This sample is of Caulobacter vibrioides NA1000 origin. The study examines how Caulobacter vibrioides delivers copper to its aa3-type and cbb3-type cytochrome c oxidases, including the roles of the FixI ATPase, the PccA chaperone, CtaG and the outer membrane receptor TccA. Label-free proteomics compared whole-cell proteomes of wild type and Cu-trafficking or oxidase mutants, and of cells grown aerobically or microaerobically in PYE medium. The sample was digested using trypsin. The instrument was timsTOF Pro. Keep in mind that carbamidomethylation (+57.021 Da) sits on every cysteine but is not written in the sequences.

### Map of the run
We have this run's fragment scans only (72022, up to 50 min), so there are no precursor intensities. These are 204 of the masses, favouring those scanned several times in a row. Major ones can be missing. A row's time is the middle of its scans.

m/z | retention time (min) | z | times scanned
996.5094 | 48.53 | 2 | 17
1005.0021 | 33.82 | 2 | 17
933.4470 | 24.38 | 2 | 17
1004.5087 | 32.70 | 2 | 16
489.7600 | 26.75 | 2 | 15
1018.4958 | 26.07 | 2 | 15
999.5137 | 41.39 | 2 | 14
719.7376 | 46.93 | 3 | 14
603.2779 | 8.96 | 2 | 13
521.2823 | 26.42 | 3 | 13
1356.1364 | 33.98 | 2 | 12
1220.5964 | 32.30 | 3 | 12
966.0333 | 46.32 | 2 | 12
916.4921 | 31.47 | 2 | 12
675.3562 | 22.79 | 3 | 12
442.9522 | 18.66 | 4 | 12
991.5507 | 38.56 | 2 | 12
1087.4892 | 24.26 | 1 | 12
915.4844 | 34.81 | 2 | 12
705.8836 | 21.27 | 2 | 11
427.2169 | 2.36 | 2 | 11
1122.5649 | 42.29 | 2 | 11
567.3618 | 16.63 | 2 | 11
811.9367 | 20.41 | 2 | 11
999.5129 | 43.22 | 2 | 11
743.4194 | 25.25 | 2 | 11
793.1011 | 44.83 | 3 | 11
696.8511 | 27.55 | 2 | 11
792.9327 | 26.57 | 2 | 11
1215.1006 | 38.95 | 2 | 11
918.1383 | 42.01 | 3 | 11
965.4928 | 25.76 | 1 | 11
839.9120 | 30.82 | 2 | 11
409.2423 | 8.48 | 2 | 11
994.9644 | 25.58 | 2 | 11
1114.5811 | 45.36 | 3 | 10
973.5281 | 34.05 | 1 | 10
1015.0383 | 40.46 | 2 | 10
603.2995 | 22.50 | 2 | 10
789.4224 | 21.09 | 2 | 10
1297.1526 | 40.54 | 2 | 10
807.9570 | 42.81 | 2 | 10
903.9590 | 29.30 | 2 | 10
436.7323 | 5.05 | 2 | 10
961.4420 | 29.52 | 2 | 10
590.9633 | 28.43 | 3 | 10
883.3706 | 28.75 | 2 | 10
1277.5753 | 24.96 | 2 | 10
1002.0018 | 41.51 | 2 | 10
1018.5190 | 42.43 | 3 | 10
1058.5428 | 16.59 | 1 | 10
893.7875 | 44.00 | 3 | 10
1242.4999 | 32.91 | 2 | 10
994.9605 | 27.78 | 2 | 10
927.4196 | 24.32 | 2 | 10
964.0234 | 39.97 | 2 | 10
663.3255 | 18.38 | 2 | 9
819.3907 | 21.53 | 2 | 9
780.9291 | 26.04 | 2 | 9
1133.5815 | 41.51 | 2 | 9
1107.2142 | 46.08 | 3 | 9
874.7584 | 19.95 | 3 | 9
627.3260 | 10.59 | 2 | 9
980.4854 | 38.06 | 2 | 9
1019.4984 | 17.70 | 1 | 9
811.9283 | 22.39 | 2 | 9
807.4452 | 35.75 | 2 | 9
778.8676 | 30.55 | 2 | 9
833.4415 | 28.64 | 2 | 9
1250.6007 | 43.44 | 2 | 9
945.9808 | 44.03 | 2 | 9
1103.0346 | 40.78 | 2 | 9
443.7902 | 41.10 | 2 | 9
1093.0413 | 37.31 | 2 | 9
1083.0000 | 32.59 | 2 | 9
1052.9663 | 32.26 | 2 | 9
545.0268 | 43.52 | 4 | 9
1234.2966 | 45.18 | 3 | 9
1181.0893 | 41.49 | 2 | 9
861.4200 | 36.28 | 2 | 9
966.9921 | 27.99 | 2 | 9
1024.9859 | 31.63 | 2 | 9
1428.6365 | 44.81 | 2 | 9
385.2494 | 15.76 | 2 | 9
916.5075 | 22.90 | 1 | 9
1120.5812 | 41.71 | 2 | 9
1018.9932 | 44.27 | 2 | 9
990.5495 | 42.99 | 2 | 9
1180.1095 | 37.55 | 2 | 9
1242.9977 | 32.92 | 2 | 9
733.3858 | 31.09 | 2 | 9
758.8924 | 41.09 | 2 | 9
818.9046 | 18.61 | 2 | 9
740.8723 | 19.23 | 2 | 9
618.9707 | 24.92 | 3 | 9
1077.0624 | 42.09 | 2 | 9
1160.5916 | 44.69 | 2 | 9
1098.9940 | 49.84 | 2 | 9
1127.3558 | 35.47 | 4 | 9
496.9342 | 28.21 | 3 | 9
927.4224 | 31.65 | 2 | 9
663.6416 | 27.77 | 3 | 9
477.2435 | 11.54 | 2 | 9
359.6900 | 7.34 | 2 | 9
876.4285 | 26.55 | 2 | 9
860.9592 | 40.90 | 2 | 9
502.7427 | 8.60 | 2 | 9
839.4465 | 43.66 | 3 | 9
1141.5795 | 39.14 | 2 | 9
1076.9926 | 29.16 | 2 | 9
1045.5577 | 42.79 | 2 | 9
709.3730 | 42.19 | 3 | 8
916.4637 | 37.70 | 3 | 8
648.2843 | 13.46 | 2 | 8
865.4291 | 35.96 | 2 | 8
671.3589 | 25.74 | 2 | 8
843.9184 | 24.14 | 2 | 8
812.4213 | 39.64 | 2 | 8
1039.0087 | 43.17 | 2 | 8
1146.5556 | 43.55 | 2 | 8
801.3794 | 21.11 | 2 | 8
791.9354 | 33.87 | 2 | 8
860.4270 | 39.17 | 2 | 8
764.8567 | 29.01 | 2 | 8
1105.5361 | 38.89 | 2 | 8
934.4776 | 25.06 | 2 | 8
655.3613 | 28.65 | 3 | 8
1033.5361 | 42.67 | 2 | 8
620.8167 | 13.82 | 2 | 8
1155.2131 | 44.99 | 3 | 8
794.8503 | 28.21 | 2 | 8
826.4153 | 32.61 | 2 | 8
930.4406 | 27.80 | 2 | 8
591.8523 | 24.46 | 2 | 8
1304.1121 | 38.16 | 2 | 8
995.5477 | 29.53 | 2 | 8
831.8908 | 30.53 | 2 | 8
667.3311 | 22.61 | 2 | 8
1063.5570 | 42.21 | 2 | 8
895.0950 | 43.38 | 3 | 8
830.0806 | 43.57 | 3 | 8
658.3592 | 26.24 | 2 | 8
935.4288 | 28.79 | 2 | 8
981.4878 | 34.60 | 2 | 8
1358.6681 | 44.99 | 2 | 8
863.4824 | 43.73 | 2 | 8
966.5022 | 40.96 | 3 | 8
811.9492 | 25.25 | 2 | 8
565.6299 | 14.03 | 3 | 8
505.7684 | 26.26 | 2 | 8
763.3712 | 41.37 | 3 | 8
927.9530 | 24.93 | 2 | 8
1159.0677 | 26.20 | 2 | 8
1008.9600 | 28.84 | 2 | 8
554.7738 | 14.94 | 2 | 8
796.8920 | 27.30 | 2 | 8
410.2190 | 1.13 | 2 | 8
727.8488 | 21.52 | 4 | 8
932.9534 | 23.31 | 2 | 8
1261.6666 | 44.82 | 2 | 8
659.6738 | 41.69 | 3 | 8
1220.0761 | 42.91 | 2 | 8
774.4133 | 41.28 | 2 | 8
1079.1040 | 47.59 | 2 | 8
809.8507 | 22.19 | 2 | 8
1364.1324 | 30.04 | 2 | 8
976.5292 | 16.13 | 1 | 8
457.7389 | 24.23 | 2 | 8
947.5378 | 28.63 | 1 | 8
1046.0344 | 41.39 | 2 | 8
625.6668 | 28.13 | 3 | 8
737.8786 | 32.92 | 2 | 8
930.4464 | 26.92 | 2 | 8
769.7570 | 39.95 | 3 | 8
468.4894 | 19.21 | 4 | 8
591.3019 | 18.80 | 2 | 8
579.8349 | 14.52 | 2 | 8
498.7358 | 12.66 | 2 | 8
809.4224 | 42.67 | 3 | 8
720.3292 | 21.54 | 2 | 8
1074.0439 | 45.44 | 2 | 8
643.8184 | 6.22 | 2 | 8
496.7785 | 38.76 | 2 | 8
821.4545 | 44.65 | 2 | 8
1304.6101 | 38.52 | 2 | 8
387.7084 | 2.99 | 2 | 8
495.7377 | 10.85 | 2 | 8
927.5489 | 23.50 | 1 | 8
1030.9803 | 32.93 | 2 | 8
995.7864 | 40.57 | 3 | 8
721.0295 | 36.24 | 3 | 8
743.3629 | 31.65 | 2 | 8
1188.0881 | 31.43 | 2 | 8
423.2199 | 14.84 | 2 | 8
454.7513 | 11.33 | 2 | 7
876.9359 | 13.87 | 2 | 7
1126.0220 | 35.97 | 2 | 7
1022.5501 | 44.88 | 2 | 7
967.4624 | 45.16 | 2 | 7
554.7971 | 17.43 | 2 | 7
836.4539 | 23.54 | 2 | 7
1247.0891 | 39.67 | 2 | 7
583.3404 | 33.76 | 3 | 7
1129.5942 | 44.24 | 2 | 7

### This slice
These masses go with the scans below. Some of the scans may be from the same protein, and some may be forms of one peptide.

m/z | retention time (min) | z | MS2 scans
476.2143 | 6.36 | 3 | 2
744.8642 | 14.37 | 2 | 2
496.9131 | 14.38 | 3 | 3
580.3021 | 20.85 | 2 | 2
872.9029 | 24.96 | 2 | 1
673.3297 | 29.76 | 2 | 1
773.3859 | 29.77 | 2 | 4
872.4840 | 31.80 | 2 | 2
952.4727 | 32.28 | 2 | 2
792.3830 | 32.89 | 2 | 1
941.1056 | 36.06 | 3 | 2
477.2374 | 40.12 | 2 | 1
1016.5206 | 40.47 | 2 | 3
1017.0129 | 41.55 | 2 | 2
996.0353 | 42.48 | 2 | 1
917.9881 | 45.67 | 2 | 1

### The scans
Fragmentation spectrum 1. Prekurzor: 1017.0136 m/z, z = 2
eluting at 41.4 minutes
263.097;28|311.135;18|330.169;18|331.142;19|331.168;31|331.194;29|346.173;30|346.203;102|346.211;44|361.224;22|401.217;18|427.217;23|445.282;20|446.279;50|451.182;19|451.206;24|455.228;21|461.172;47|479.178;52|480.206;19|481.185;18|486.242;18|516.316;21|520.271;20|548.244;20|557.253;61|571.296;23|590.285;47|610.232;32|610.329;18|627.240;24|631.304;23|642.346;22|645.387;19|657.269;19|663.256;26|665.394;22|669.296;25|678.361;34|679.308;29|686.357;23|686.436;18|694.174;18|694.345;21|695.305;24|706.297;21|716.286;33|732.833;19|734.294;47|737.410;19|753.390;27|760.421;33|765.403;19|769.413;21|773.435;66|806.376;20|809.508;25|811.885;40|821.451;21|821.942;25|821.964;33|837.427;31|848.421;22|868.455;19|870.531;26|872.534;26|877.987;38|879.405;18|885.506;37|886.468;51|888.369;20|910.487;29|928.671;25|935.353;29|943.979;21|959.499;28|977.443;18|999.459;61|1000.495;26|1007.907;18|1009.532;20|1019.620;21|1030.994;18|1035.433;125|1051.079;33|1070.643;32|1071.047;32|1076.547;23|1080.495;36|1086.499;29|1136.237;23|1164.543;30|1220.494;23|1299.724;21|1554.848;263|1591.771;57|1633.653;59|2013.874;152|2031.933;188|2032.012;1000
Marked peaks: 346.211 -> y4; 445.282 -> y5 +V; 516.316 -> y6 +A; 885.506 -> y9 +LQQ; 1299.724 -> y13; 1554.848 -> y16 +PSA; 821.451 -> y17^2 +S; 479.178 -> b4; 663.256 -> b6 +PS; 734.294 -> b7 +A; 1035.433 -> b10 +TEA; 769.413 -> y16-17^2; 461.172 -> b4-18; 716.286 -> b7-18; 451.182 -> a4
Sequence: FDQ[+0.9840]SPSATEALLQQAVAAGK
Chance of being right: 0.85
Other contenders: none found

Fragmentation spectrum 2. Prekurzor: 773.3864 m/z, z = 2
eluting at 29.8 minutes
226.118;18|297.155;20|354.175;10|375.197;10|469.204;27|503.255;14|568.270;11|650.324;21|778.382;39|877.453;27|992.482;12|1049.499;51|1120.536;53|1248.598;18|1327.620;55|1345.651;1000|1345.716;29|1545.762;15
Marked peaks: 375.197 -> y3 +EAR; 503.255 -> y4 +Q; 650.324 -> y5 +F; 778.382 -> y6 +Q; 877.453 -> y7 +V; 992.482 -> y8 +D; 1049.499 -> y9 +G; 1120.536 -> y10 +A; 1248.598 -> y11 +Q; 1345.651 -> y12 +P; 1327.620 -> y12-18; 1545.762 -> precursor; 226.118 -> internal PQ; 297.155 -> internal PQA; 354.175 -> internal PQAG; 469.204 -> internal PQAGD; 568.270 -> internal PQAGDV
Sequence: SIPQAGDVQFQEAR
Chance of being right: 0.99
Other contenders: none found

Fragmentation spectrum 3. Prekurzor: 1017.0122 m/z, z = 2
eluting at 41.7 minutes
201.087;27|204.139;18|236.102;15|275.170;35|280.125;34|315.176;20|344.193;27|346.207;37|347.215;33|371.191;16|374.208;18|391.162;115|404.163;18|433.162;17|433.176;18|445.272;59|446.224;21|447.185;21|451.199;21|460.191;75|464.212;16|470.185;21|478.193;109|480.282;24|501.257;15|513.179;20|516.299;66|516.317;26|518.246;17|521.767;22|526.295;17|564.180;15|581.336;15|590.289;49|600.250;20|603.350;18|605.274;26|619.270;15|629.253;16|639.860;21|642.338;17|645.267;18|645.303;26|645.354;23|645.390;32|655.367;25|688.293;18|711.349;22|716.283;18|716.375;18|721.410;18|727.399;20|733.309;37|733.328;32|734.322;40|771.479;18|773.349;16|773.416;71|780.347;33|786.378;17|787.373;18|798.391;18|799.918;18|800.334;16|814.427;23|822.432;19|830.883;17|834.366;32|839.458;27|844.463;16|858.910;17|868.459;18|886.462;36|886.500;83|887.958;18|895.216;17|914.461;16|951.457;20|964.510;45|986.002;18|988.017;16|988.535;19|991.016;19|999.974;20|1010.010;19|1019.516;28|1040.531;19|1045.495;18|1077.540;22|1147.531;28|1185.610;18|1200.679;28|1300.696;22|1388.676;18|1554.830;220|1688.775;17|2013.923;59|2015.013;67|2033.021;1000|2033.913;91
Same precursor as scan 1 and at about the same time. A modification may sit on another residue here, which would move the fragments between the two sites. Recurring here: that scan's y4, y5 and y6.
Marked peaks: 275.170 -> y3 +AGK; 346.207 -> y4 +A; 445.272 -> y5 +V; 516.317 -> y6 +A; 645.354 -> y7 +Q[+0.9840]; 773.416 -> y8 +Q; 886.500 -> y9 +L; 1300.696 -> y13; 391.162 -> b3 +FDQ; 478.193 -> b4 +S; 733.309 -> b7 +PSA; 834.366 -> b8 +T; 1147.531 -> b11 +EAL; 1388.676 -> b13 +LQ; 642.338 -> y13-17^2; 460.191 -> b4-18; 716.283 -> b7-17; 2033.021 -> precursor; 371.191 -> internal LQQ[+0.9840]
Sequence: FDQSPSATEALLQQ[+0.9840]AVAAGK
Chance of being right: 0.95
Other contenders: none found

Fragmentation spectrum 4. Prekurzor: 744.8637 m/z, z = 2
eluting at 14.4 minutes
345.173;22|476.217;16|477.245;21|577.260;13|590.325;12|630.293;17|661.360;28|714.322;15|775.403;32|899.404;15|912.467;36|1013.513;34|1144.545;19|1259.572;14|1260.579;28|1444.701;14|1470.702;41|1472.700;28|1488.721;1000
Marked peaks: 477.245 -> y4; 590.325 -> y5 +I; 661.360 -> y6 +A; 775.403 -> y7 +N; 912.467 -> y8 +H; 1013.513 -> y9 +T; 1144.545 -> y10 +M; 1259.572 -> y11 +D; 630.293 -> y11^2; 345.173 -> b3 +TKD; 476.217 -> b4 +M; 577.260 -> b5 +T; 714.322 -> b6 +H; 899.404 -> b8 +NA; 1488.721 -> precursor
Sequence: TKDMTHNAISNTR
Chance of being right: 0.99
Other contenders: none found

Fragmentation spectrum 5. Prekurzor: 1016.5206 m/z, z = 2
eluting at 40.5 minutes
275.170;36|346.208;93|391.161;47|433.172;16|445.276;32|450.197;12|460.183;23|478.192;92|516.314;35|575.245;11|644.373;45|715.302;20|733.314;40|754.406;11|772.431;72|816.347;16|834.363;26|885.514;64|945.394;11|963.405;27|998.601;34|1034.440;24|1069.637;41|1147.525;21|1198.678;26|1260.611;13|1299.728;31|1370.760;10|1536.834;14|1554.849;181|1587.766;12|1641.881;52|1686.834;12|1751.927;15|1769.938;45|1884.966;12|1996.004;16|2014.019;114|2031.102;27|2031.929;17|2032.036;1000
Compared with scan 3, the neutral mass is about 0.98 Da lighter. Recurring here: scan 3's b4, b7, b8, b11, y3, y4, y5 and y6. Shifted by that mass: that scan's y7 to 644.373, y8 to 772.431, y9 to 885.514, y13 to 1299.728.
Marked peaks: 275.170 -> y3 +AGK; 346.208 -> y4 +A; 445.276 -> y5 +V; 516.314 -> y6 +A; 644.373 -> y7 +Q; 772.431 -> y8 +Q; 885.514 -> y9 +L; 998.601 -> y10 +L; 1069.637 -> y11 +A; 1198.678 -> y12 +E; 1299.728 -> y13 +T; 1370.760 -> y14 +A; 1554.849 -> y16 +PS; 1641.881 -> y17 +S; 1769.938 -> y18 +Q; 1884.966 -> y19 +D; 391.161 -> b3 +FDQ; 478.192 -> b4 +S; 575.245 -> b5 +P; 733.314 -> b7 +SA; 834.363 -> b8 +T; 963.405 -> b9 +E; 1034.440 -> b10 +A; 1147.525 -> b11 +L; 1260.611 -> b12 +L; 1587.766 -> b15 +QQA; 1686.834 -> b16 +V; 1536.834 -> y16-18; 1751.927 -> y18-18; 460.183 -> b4-18; 715.302 -> b7-18; 816.347 -> b8-18; 945.394 -> b9-18; 450.197 -> a4; 2032.036 -> precursor
Sequence: FDQSPSATEALLQQAVAAGK
Chance of being right: 0.99
Other contenders: none found

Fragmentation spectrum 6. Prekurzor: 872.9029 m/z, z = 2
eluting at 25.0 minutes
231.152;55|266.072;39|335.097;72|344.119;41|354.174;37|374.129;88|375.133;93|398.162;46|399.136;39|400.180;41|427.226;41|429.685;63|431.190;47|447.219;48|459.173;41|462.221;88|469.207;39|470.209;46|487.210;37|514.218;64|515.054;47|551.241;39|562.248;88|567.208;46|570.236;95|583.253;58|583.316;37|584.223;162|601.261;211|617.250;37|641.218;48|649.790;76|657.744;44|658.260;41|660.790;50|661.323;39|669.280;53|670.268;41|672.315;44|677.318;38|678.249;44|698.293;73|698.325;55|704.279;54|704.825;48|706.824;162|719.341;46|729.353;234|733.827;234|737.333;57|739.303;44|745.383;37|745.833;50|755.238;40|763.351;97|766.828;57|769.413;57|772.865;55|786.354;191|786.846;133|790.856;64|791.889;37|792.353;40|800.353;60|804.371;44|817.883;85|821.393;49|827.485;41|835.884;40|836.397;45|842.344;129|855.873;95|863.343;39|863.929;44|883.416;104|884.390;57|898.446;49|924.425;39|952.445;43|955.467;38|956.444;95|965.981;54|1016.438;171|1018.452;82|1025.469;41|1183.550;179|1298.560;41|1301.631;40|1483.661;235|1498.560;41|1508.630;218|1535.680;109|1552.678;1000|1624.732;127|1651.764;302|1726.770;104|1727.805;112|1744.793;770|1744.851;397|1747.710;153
Marked peaks: 447.219 -> y5; 562.248 -> y6 +D; 661.323 -> y7 +V; 1016.438 -> y10 +PEE; 374.129 -> b4; 601.261 -> b6 +NL; 729.353 -> b7 +K; 955.467 -> b9 +PE; 1183.550 -> b11 +EV; 1298.560 -> b12 +D; 649.790 -> b12^2; 706.824 -> b13^2 +N; 1483.661 -> b14 +A; 792.353 -> y15-17^2; 583.253 -> b6-18; 584.223 -> b6-17; 698.293 -> b13-17^2; 733.827 -> b14-17^2; 1552.678 -> b15-18; 1651.764 -> b16-18; 1744.793 -> precursor; 344.119 -> internal NDN; 400.180 -> internal VDNA; 570.236 -> internal PEEVD
Sequence: SGNDNLKPEEVDNASVG
Chance of being right: 0.99
Other contenders: none found

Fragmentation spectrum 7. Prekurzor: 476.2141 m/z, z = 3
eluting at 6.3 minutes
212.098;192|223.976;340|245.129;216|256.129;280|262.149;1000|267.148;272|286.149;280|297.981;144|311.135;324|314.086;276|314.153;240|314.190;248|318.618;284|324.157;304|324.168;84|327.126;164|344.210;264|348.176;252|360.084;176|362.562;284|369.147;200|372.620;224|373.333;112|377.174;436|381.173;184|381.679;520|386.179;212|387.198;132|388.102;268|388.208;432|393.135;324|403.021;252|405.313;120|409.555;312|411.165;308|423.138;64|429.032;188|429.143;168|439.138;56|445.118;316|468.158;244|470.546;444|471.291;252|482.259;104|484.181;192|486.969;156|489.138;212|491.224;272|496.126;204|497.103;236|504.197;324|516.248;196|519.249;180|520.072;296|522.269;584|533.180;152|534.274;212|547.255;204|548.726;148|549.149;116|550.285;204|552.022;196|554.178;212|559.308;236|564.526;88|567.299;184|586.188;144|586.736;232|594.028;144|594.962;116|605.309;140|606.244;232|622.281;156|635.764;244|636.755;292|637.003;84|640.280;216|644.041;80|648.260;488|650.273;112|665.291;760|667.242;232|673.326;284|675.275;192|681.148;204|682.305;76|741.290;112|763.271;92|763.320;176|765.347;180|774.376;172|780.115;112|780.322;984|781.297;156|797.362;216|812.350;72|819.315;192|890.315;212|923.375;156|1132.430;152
Marked peaks: 262.149 -> y2 +SR; 377.174 -> y3 +D; 267.148 -> y4^2 +R; 324.168 -> y5^2 +N; 381.679 -> y6^2 +D; 635.764 -> y10^2; 286.149 -> b2 +RE; 387.198 -> b3 +T; 665.291 -> b5 +YD; 780.322 -> b6 +D; 245.129 -> y2-17; 516.248 -> y4-17; 648.260 -> b5-17; 470.546 -> precursor-17^3; 386.179 -> internal DNR
Sequence: RETYDDNRDSR
Chance of being right: 0.99
Other contenders: none found

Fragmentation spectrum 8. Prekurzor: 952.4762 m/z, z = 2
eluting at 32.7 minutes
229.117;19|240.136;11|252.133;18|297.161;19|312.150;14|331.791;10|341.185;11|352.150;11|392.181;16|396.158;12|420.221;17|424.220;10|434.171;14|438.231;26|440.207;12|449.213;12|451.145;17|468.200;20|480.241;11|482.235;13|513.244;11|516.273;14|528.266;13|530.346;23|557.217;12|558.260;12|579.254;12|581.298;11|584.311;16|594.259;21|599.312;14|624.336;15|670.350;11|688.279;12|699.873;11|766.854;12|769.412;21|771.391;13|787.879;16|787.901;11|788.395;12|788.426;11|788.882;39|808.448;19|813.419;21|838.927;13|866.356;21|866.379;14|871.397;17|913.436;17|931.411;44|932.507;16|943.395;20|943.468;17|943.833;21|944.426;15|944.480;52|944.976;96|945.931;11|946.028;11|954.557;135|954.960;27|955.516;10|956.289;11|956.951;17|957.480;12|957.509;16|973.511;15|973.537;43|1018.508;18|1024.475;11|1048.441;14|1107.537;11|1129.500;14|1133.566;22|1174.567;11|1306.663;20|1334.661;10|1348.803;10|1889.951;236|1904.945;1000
Marked peaks: 973.537 -> y9; 1133.566 -> y10 +C; 787.901 -> y15^2; 229.117 -> b2 +IN[+0.9840]; 528.266 -> b5 +TPT; 599.312 -> b6 +A; 670.350 -> b7 +A; 771.391 -> b8 +T; 931.411 -> b9 +C; 955.516 -> y9-18; 312.150 -> b3-18; 581.298 -> b6-18; 943.468 -> precursor-18^2
Sequence: IN[+0.9840]TPTAATCPSASTIEIR
Chance of being right: 0.75
Other contenders: none found

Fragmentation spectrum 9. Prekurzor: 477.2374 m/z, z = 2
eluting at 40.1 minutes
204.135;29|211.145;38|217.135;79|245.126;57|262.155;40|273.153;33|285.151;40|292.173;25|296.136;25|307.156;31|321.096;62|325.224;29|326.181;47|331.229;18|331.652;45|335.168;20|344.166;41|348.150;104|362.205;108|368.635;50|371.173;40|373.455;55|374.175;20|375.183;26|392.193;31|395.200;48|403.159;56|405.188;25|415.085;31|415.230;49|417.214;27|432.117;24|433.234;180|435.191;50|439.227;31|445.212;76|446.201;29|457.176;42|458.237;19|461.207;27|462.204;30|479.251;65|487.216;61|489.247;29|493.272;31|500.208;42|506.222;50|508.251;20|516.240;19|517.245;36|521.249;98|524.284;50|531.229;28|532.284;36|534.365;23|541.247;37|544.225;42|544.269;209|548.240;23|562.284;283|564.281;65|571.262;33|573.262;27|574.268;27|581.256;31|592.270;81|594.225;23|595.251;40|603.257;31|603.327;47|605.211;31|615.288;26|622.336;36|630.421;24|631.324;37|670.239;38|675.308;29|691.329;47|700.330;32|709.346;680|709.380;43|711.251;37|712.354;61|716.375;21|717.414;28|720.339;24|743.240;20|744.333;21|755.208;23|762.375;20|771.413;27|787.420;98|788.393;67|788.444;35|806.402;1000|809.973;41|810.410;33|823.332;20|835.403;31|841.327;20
Marked peaks: 204.135 -> y2 +GK; 362.205 -> y4 +AS; 433.234 -> y5 +A; 562.284 -> y6 +E; 709.346 -> y7 +F; 806.402 -> y8 +P; 245.126 -> b2 +FP; 392.193 -> b3 +F; 521.249 -> b4 +E; 592.270 -> b5 +A; 273.153 -> y3-18; 415.230 -> y5-18; 544.269 -> y6-18; 691.329 -> y7-18; 788.393 -> y8-18; 395.200 -> y8-17^2; 574.268 -> b5-18; 217.135 -> a2; 564.281 -> a5; 516.240 -> internal PFEAA
Sequence: FPFEAASGK
Chance of being right: 0.99
Other contenders: none found

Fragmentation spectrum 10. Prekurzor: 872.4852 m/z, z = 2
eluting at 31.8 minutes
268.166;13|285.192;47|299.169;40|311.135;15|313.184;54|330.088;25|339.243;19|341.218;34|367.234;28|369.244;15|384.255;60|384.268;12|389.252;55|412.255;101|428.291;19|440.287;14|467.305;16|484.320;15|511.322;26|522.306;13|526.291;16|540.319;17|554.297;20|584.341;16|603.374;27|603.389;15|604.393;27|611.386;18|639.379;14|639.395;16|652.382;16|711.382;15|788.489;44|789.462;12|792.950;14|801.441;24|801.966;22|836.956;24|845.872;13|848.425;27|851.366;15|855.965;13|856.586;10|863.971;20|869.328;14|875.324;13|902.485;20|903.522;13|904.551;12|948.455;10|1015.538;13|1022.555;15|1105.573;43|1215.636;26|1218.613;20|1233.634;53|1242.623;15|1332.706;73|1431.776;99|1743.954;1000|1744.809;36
Marked peaks: 389.252 -> y3 +TLR; 603.389 -> y5 +TI; 788.489 -> y7 +GK; 903.522 -> y8 +D; 1105.573 -> y10 +SD; 1233.634 -> y11 +Q; 1332.706 -> y12 +V; 1431.776 -> y13 +V; 801.441 -> y15^2 +GL; 836.956 -> y16^2 +A; 313.184 -> b4; 412.255 -> b5 +V; 511.322 -> b6 +V; 639.379 -> b7 +Q; 1242.623 -> b13; 484.320 -> y4-18; 1215.636 -> y11-18; 285.192 -> a4; 384.255 -> a5; 611.386 -> a7; 863.971 -> precursor-17^2; 1743.954 -> precursor; 341.218 -> internal AGLV; 440.287 -> internal LVVQ
Sequence: AAGLVVQSDDGKTITLR
Chance of being right: 0.99
Other contenders: none found

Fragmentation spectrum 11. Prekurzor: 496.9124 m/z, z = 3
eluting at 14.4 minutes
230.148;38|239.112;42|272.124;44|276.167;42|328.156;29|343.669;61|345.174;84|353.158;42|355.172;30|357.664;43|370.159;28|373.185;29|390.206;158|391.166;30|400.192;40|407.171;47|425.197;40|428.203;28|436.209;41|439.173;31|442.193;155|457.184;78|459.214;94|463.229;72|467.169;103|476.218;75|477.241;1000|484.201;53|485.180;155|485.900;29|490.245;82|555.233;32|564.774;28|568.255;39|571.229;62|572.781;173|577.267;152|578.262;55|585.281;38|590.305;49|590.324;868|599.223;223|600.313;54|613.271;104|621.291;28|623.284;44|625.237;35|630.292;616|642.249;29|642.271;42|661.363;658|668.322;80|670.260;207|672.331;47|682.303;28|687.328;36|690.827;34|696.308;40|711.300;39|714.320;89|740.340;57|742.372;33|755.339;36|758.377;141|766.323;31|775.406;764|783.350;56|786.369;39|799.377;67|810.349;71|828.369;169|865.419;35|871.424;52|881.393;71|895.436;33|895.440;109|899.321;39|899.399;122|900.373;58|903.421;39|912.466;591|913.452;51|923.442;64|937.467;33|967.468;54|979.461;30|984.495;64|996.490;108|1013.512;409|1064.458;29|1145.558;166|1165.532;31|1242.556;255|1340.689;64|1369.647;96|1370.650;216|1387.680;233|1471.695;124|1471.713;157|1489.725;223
The same neutral mass as scan 4, at another charge and at about the same time. Recurring here: scan 4's b8, y4, y5, y6, y7, y8, y9 and y11^2.
Marked peaks: 276.167 -> y2 +TR; 390.206 -> y3 +N; 477.241 -> y4 +S; 590.324 -> y5 +I; 661.363 -> y6 +A; 775.406 -> y7 +N; 912.466 -> y8 +H; 1013.512 -> y9 +T; 572.781 -> y10^2 +M; 630.292 -> y11^2 +D; 1387.680 -> y12 +K; 463.229 -> y12^3; 230.148 -> b2 +TK; 345.174 -> b3 +D; 476.218 -> b4 +M; 577.267 -> b5 +T; 714.320 -> b6 +H; 357.664 -> b6^2; 828.369 -> b7 +N; 899.399 -> b8 +A; 373.185 -> y3-17; 758.377 -> y7-17; 895.440 -> y8-17; 996.490 -> y9-17; 1242.556 -> y11-17; 621.291 -> y11-18^2; 1369.647 -> y12-18; 1370.650 -> y12-17; 328.156 -> b3-17; 696.308 -> b6-18; 810.349 -> b7-18; 881.393 -> b8-18; 239.112 -> internal TH; 353.158 -> internal THN; 484.201 -> internal MTHN; 485.180 -> internal DMTH
Sequence: TKDMTHNAISNTR
Chance of being right: 0.99
Other contenders: none found

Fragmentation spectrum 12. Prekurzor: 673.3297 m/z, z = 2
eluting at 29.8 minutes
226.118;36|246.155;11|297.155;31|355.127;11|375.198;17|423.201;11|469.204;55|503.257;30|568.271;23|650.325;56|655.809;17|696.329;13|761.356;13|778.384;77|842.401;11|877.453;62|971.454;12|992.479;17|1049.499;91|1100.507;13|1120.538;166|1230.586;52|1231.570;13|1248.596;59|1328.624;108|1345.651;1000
Compared with scan 2, the neutral mass is about 200.11 Da lighter. Shared peaks include that scan's y4, y5, y6, y7, y8, y9, y10 and y11.
Marked peaks: 246.155 -> y2 +AR; 375.198 -> y3 +E; 503.257 -> y4 +Q; 650.325 -> y5 +F; 778.384 -> y6 +Q; 877.453 -> y7 +V; 992.479 -> y8 +D; 1049.499 -> y9 +G; 1120.538 -> y10 +A; 1248.596 -> y11 +Q; 226.118 -> b2 +PQ; 297.155 -> b3 +A; 469.204 -> b5 +GD; 568.271 -> b6 +V; 696.329 -> b7 +Q; 971.454 -> b9 +FQ; 1100.507 -> b10 +E; 761.356 -> y6-17; 1230.586 -> y11-18; 1231.570 -> y11-17; 1345.651 -> precursor
Sequence: PQAGDVQFQEAR
Chance of being right: 0.99
Other contenders: none found

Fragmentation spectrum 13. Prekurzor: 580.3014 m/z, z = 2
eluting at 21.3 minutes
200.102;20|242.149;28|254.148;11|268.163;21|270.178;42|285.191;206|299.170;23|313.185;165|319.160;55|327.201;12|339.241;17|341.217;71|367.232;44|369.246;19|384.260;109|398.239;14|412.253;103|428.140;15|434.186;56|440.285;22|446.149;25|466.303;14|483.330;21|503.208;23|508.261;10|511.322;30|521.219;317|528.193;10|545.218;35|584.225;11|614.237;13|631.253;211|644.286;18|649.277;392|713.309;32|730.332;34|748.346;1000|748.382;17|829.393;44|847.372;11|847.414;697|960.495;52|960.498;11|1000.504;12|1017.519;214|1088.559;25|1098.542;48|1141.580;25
Relative to scan 10, this peptide measures about 584.37 Da lighter. The peaks in common include scan 10's b4, b5 and b6. Moved by the same mass: that scan's y8 to 319.160 (y3 here), y10 to 521.219 (y5 here), y11 to 649.277 (y6 here), y12 to 748.346 (y7 here), y13 to 847.414 (y8 here).
Marked peaks: 319.160 -> y3 +DGK; 434.186 -> y4 +D; 521.219 -> y5 +S; 649.277 -> y6 +Q; 748.346 -> y7 +V; 847.414 -> y8 +V; 960.498 -> y9 +L; 1017.519 -> y10 +G; 1088.559 -> y11 +A; 200.102 -> b3 +AAG; 313.185 -> b4 +L; 412.253 -> b5 +V; 511.322 -> b6 +V; 503.208 -> y5-18; 730.332 -> y7-18; 285.191 -> a4; 384.260 -> a5; 483.330 -> a6; 242.149 -> internal AGL; 270.178 -> internal GLV; 327.201 -> internal VVQ; 341.217 -> internal AGLV; 369.246 -> internal GLVV; 440.285 -> internal LVVQ; 446.149 -> internal QSDD
Sequence: AAGLVVQSDDGK
Chance of being right: 0.99
Other contenders: none found

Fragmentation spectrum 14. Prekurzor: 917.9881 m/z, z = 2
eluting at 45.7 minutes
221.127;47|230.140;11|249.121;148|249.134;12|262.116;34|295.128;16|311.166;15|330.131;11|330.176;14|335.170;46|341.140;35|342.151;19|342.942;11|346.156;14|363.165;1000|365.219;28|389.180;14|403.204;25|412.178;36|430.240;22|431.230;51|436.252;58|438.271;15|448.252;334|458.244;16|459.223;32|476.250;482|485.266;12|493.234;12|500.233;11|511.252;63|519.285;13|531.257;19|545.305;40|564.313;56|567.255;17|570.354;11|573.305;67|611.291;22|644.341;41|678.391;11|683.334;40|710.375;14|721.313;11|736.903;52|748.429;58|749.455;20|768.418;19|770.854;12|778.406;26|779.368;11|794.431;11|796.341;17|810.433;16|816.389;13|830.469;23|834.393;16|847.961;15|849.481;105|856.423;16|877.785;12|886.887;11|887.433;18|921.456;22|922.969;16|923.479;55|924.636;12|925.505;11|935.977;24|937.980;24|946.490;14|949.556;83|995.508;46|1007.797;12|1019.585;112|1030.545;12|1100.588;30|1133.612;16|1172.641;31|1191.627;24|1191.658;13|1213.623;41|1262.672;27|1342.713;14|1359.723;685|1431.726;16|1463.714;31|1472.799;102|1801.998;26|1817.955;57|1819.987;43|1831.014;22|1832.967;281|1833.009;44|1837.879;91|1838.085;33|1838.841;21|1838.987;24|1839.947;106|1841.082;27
Marked peaks: 365.219 -> y3 +FAK; 436.252 -> y4 +A; 564.313 -> y5 +Q; 748.429 -> y7 +AL; 849.481 -> y8 +T; 1019.585 -> y10 +AV; 1191.627 -> y12 +GD; 1262.672 -> y13 +A; 1359.723 -> y14 +P; 1472.799 -> y15 +I; 736.903 -> y15^2; 249.121 -> b2 +TF; 363.165 -> b3 +N; 476.250 -> b4 +I; 573.305 -> b5 +P; 644.341 -> b6 +A; 816.389 -> b8 +GD; 887.433 -> b9 +A; 1342.713 -> y14-17; 458.244 -> b4-18; 459.223 -> b4-17; 221.127 -> a2; 335.170 -> a3; 448.252 -> a4; 545.305 -> a5; 262.116 -> internal FN; 511.252 -> internal PAGDAV
Sequence: TFNIPAGDAVTALQAFAK
Chance of being right: 0.99
Other contenders: none found

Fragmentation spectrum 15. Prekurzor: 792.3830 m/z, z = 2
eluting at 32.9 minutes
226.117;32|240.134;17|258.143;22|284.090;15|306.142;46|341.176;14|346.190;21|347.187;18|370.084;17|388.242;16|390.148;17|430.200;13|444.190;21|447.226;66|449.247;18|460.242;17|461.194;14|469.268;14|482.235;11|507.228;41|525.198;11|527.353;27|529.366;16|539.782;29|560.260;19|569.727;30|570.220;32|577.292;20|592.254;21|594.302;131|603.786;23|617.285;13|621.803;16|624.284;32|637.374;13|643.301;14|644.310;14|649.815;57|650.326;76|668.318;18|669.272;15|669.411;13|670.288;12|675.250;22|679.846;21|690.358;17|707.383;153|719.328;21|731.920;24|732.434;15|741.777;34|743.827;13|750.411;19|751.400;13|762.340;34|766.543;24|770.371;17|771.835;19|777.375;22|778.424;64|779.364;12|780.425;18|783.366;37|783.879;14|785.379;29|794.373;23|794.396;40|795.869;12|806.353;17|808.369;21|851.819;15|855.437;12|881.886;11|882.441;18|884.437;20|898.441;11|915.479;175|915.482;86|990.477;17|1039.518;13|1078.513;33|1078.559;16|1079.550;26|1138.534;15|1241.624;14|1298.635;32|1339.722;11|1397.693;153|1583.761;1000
Marked peaks: 346.190 -> y3 +GNR; 447.226 -> y4 +T; 594.302 -> y5 +F; 707.383 -> y6 +L; 778.424 -> y7 +A; 915.479 -> y8 +H; 1078.559 -> y9 +Y; 539.782 -> y9^2; 1241.624 -> y10 +Y; 1298.635 -> y11 +G; 649.815 -> y11^2; 1397.693 -> y12 +V; 806.353 -> b7; 990.477 -> b9 +AL; 430.200 -> y4-17; 690.358 -> y6-17; 898.441 -> y8-17; 449.247 -> y8-18^2; 560.260 -> b10-18^2; 258.143 -> a3; 783.366 -> precursor-18^2; 783.879 -> precursor-17^2; 1583.761 -> precursor
Sequence: GEVGYYHALFTGNR
Chance of being right: 0.99
Other contenders: none found

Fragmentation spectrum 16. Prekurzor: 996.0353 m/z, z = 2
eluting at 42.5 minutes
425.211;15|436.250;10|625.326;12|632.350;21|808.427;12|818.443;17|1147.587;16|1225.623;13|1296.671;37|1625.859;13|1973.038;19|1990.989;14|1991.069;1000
Marked peaks: 436.250 -> y4; 632.350 -> b5; 1225.623 -> b12-18; 1296.671 -> b13-18; 1991.069 -> precursor
Sequence: RTFNIPAGDAVTALQAFAK
Chance of being right: 0.60
Other contenders: none found

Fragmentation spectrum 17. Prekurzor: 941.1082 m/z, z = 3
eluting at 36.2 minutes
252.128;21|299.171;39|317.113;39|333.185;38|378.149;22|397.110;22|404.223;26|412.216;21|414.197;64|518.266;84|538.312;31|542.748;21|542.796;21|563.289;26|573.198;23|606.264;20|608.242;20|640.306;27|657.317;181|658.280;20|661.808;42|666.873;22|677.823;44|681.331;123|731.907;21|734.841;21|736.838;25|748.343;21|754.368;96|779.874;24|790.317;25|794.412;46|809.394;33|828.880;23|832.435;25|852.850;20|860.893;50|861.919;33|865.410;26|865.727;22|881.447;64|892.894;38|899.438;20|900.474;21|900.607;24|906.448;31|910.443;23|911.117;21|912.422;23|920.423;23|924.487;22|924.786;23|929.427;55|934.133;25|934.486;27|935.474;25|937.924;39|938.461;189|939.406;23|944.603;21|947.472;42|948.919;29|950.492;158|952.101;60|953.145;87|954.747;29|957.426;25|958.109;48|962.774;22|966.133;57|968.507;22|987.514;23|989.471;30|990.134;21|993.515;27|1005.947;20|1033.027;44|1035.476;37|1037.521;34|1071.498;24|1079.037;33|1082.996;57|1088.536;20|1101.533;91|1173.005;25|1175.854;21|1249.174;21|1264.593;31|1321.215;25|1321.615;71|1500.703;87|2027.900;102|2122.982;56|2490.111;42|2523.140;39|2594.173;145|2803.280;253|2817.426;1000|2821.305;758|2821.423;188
Marked peaks: 333.185 -> y3 +TGR; 404.223 -> y4 +A; 518.266 -> y5 +N; 681.331 -> y6 +Y; 794.412 -> y7 +L; 881.447 -> y8 +S; 938.461 -> y9 +G; 1101.533 -> y10 +Y; 1264.593 -> y11 +Y; 1321.615 -> y12 +G; 734.841 -> y13^2 +F; 892.894 -> y16^2 +SN[+0.9840]N; 1082.996 -> y20^2; 2523.140 -> y23 +DKD; 2594.173 -> y24 +A; 299.171 -> b3 +NIA; 414.197 -> b4 +D; 657.317 -> b6 +KD; 754.368 -> b7 +P; 950.492 -> b9 +PV; 1037.521 -> b10 +S; 1500.703 -> b14; 860.893 -> b16^2 +GY; 2027.900 -> b19 +YGS; 542.748 -> y10-17^2; 1005.947 -> b19-17^2; 2122.982 -> b20-18; 2821.305 -> precursor
Sequence: NIADKDPPVSSN[+0.9840]NFGYYGSLYNATGR
Chance of being right: 0.50
Other contenders: NIADKDPPVSSNN[+0.9840]FGYYGSLYNATGR, 0.45

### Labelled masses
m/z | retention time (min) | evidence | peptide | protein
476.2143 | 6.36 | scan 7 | RETYDDNRDSR | TonB-dependent outer membrane receptor (A0A0H3C8G9)
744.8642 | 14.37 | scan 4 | TKDMTHNAISNTR | TonB-dependent outer membrane receptor (A0A0H3C8G9)
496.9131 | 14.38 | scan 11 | TKDMTHNAISNTR | TonB-dependent outer membrane receptor (A0A0H3C8G9)
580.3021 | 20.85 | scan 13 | AAGLVVQSDDGK | TonB-dependent outer membrane receptor (A0A0H3C8G9)
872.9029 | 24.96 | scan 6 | SGNDNLKPEEVDNASVG | TonB-dependent outer membrane receptor (A0A0H3C8G9)
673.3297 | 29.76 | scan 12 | PQAGDVQFQEAR | TonB-dependent outer membrane receptor (A0A0H3C8G9)
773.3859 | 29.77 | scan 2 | SIPQAGDVQFQEAR | TonB-dependent outer membrane receptor (A0A0H3C8G9)
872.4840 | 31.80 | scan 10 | AAGLVVQSDDGKTITLR | TonB-dependent outer membrane receptor (A0A0H3C8G9)
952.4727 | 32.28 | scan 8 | IN[+0.9840]TPTAATCPSASTIEIR (uncertain) | TonB-dependent outer membrane receptor (A0A0H3C8G9), if the peptide is right
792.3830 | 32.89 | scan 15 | GEVGYYHALFTGNR | TonB-dependent outer membrane receptor (A0A0H3C8G9)
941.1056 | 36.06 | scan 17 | NIADKDPPVSSN[+0.9840]NFGYYGSLYNATGR (site uncertain) | TonB-dependent outer membrane receptor (A0A0H3C8G9)
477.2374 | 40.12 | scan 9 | FPFEAASGK | TonB-dependent outer membrane receptor (A0A0H3C8G9)
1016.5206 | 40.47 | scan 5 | FDQSPSATEALLQQAVAAGK | TonB-dependent outer membrane receptor (A0A0H3C8G9)
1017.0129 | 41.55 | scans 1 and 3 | FDQSPSATEALLQQ[+0.9840]AVAAGK | TonB-dependent outer membrane receptor (A0A0H3C8G9)
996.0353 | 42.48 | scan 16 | RTFNIPAGDAVTALQAFAK (uncertain) | TonB-dependent outer membrane receptor (A0A0H3C8G9), if the peptide is right
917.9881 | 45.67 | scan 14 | TFNIPAGDAVTALQAFAK | TonB-dependent outer membrane receptor (A0A0H3C8G9)

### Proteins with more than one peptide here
- Scans 1, 2, 3, 4, 5, 6, 7, 9, 10, 11, 12, 13, 14, 15 and 17: 12 peptides of TonB-dependent outer membrane receptor (CCNA_01034, A0A0H3C8G9). These scans cover residues 35-52, 60-68, 89-105, 172-185, 457-470, 568-580, 662-672, 818-834, 949-968 and 1059-1084 of its 1094 residues. Scans 8 and 16 may belong here too.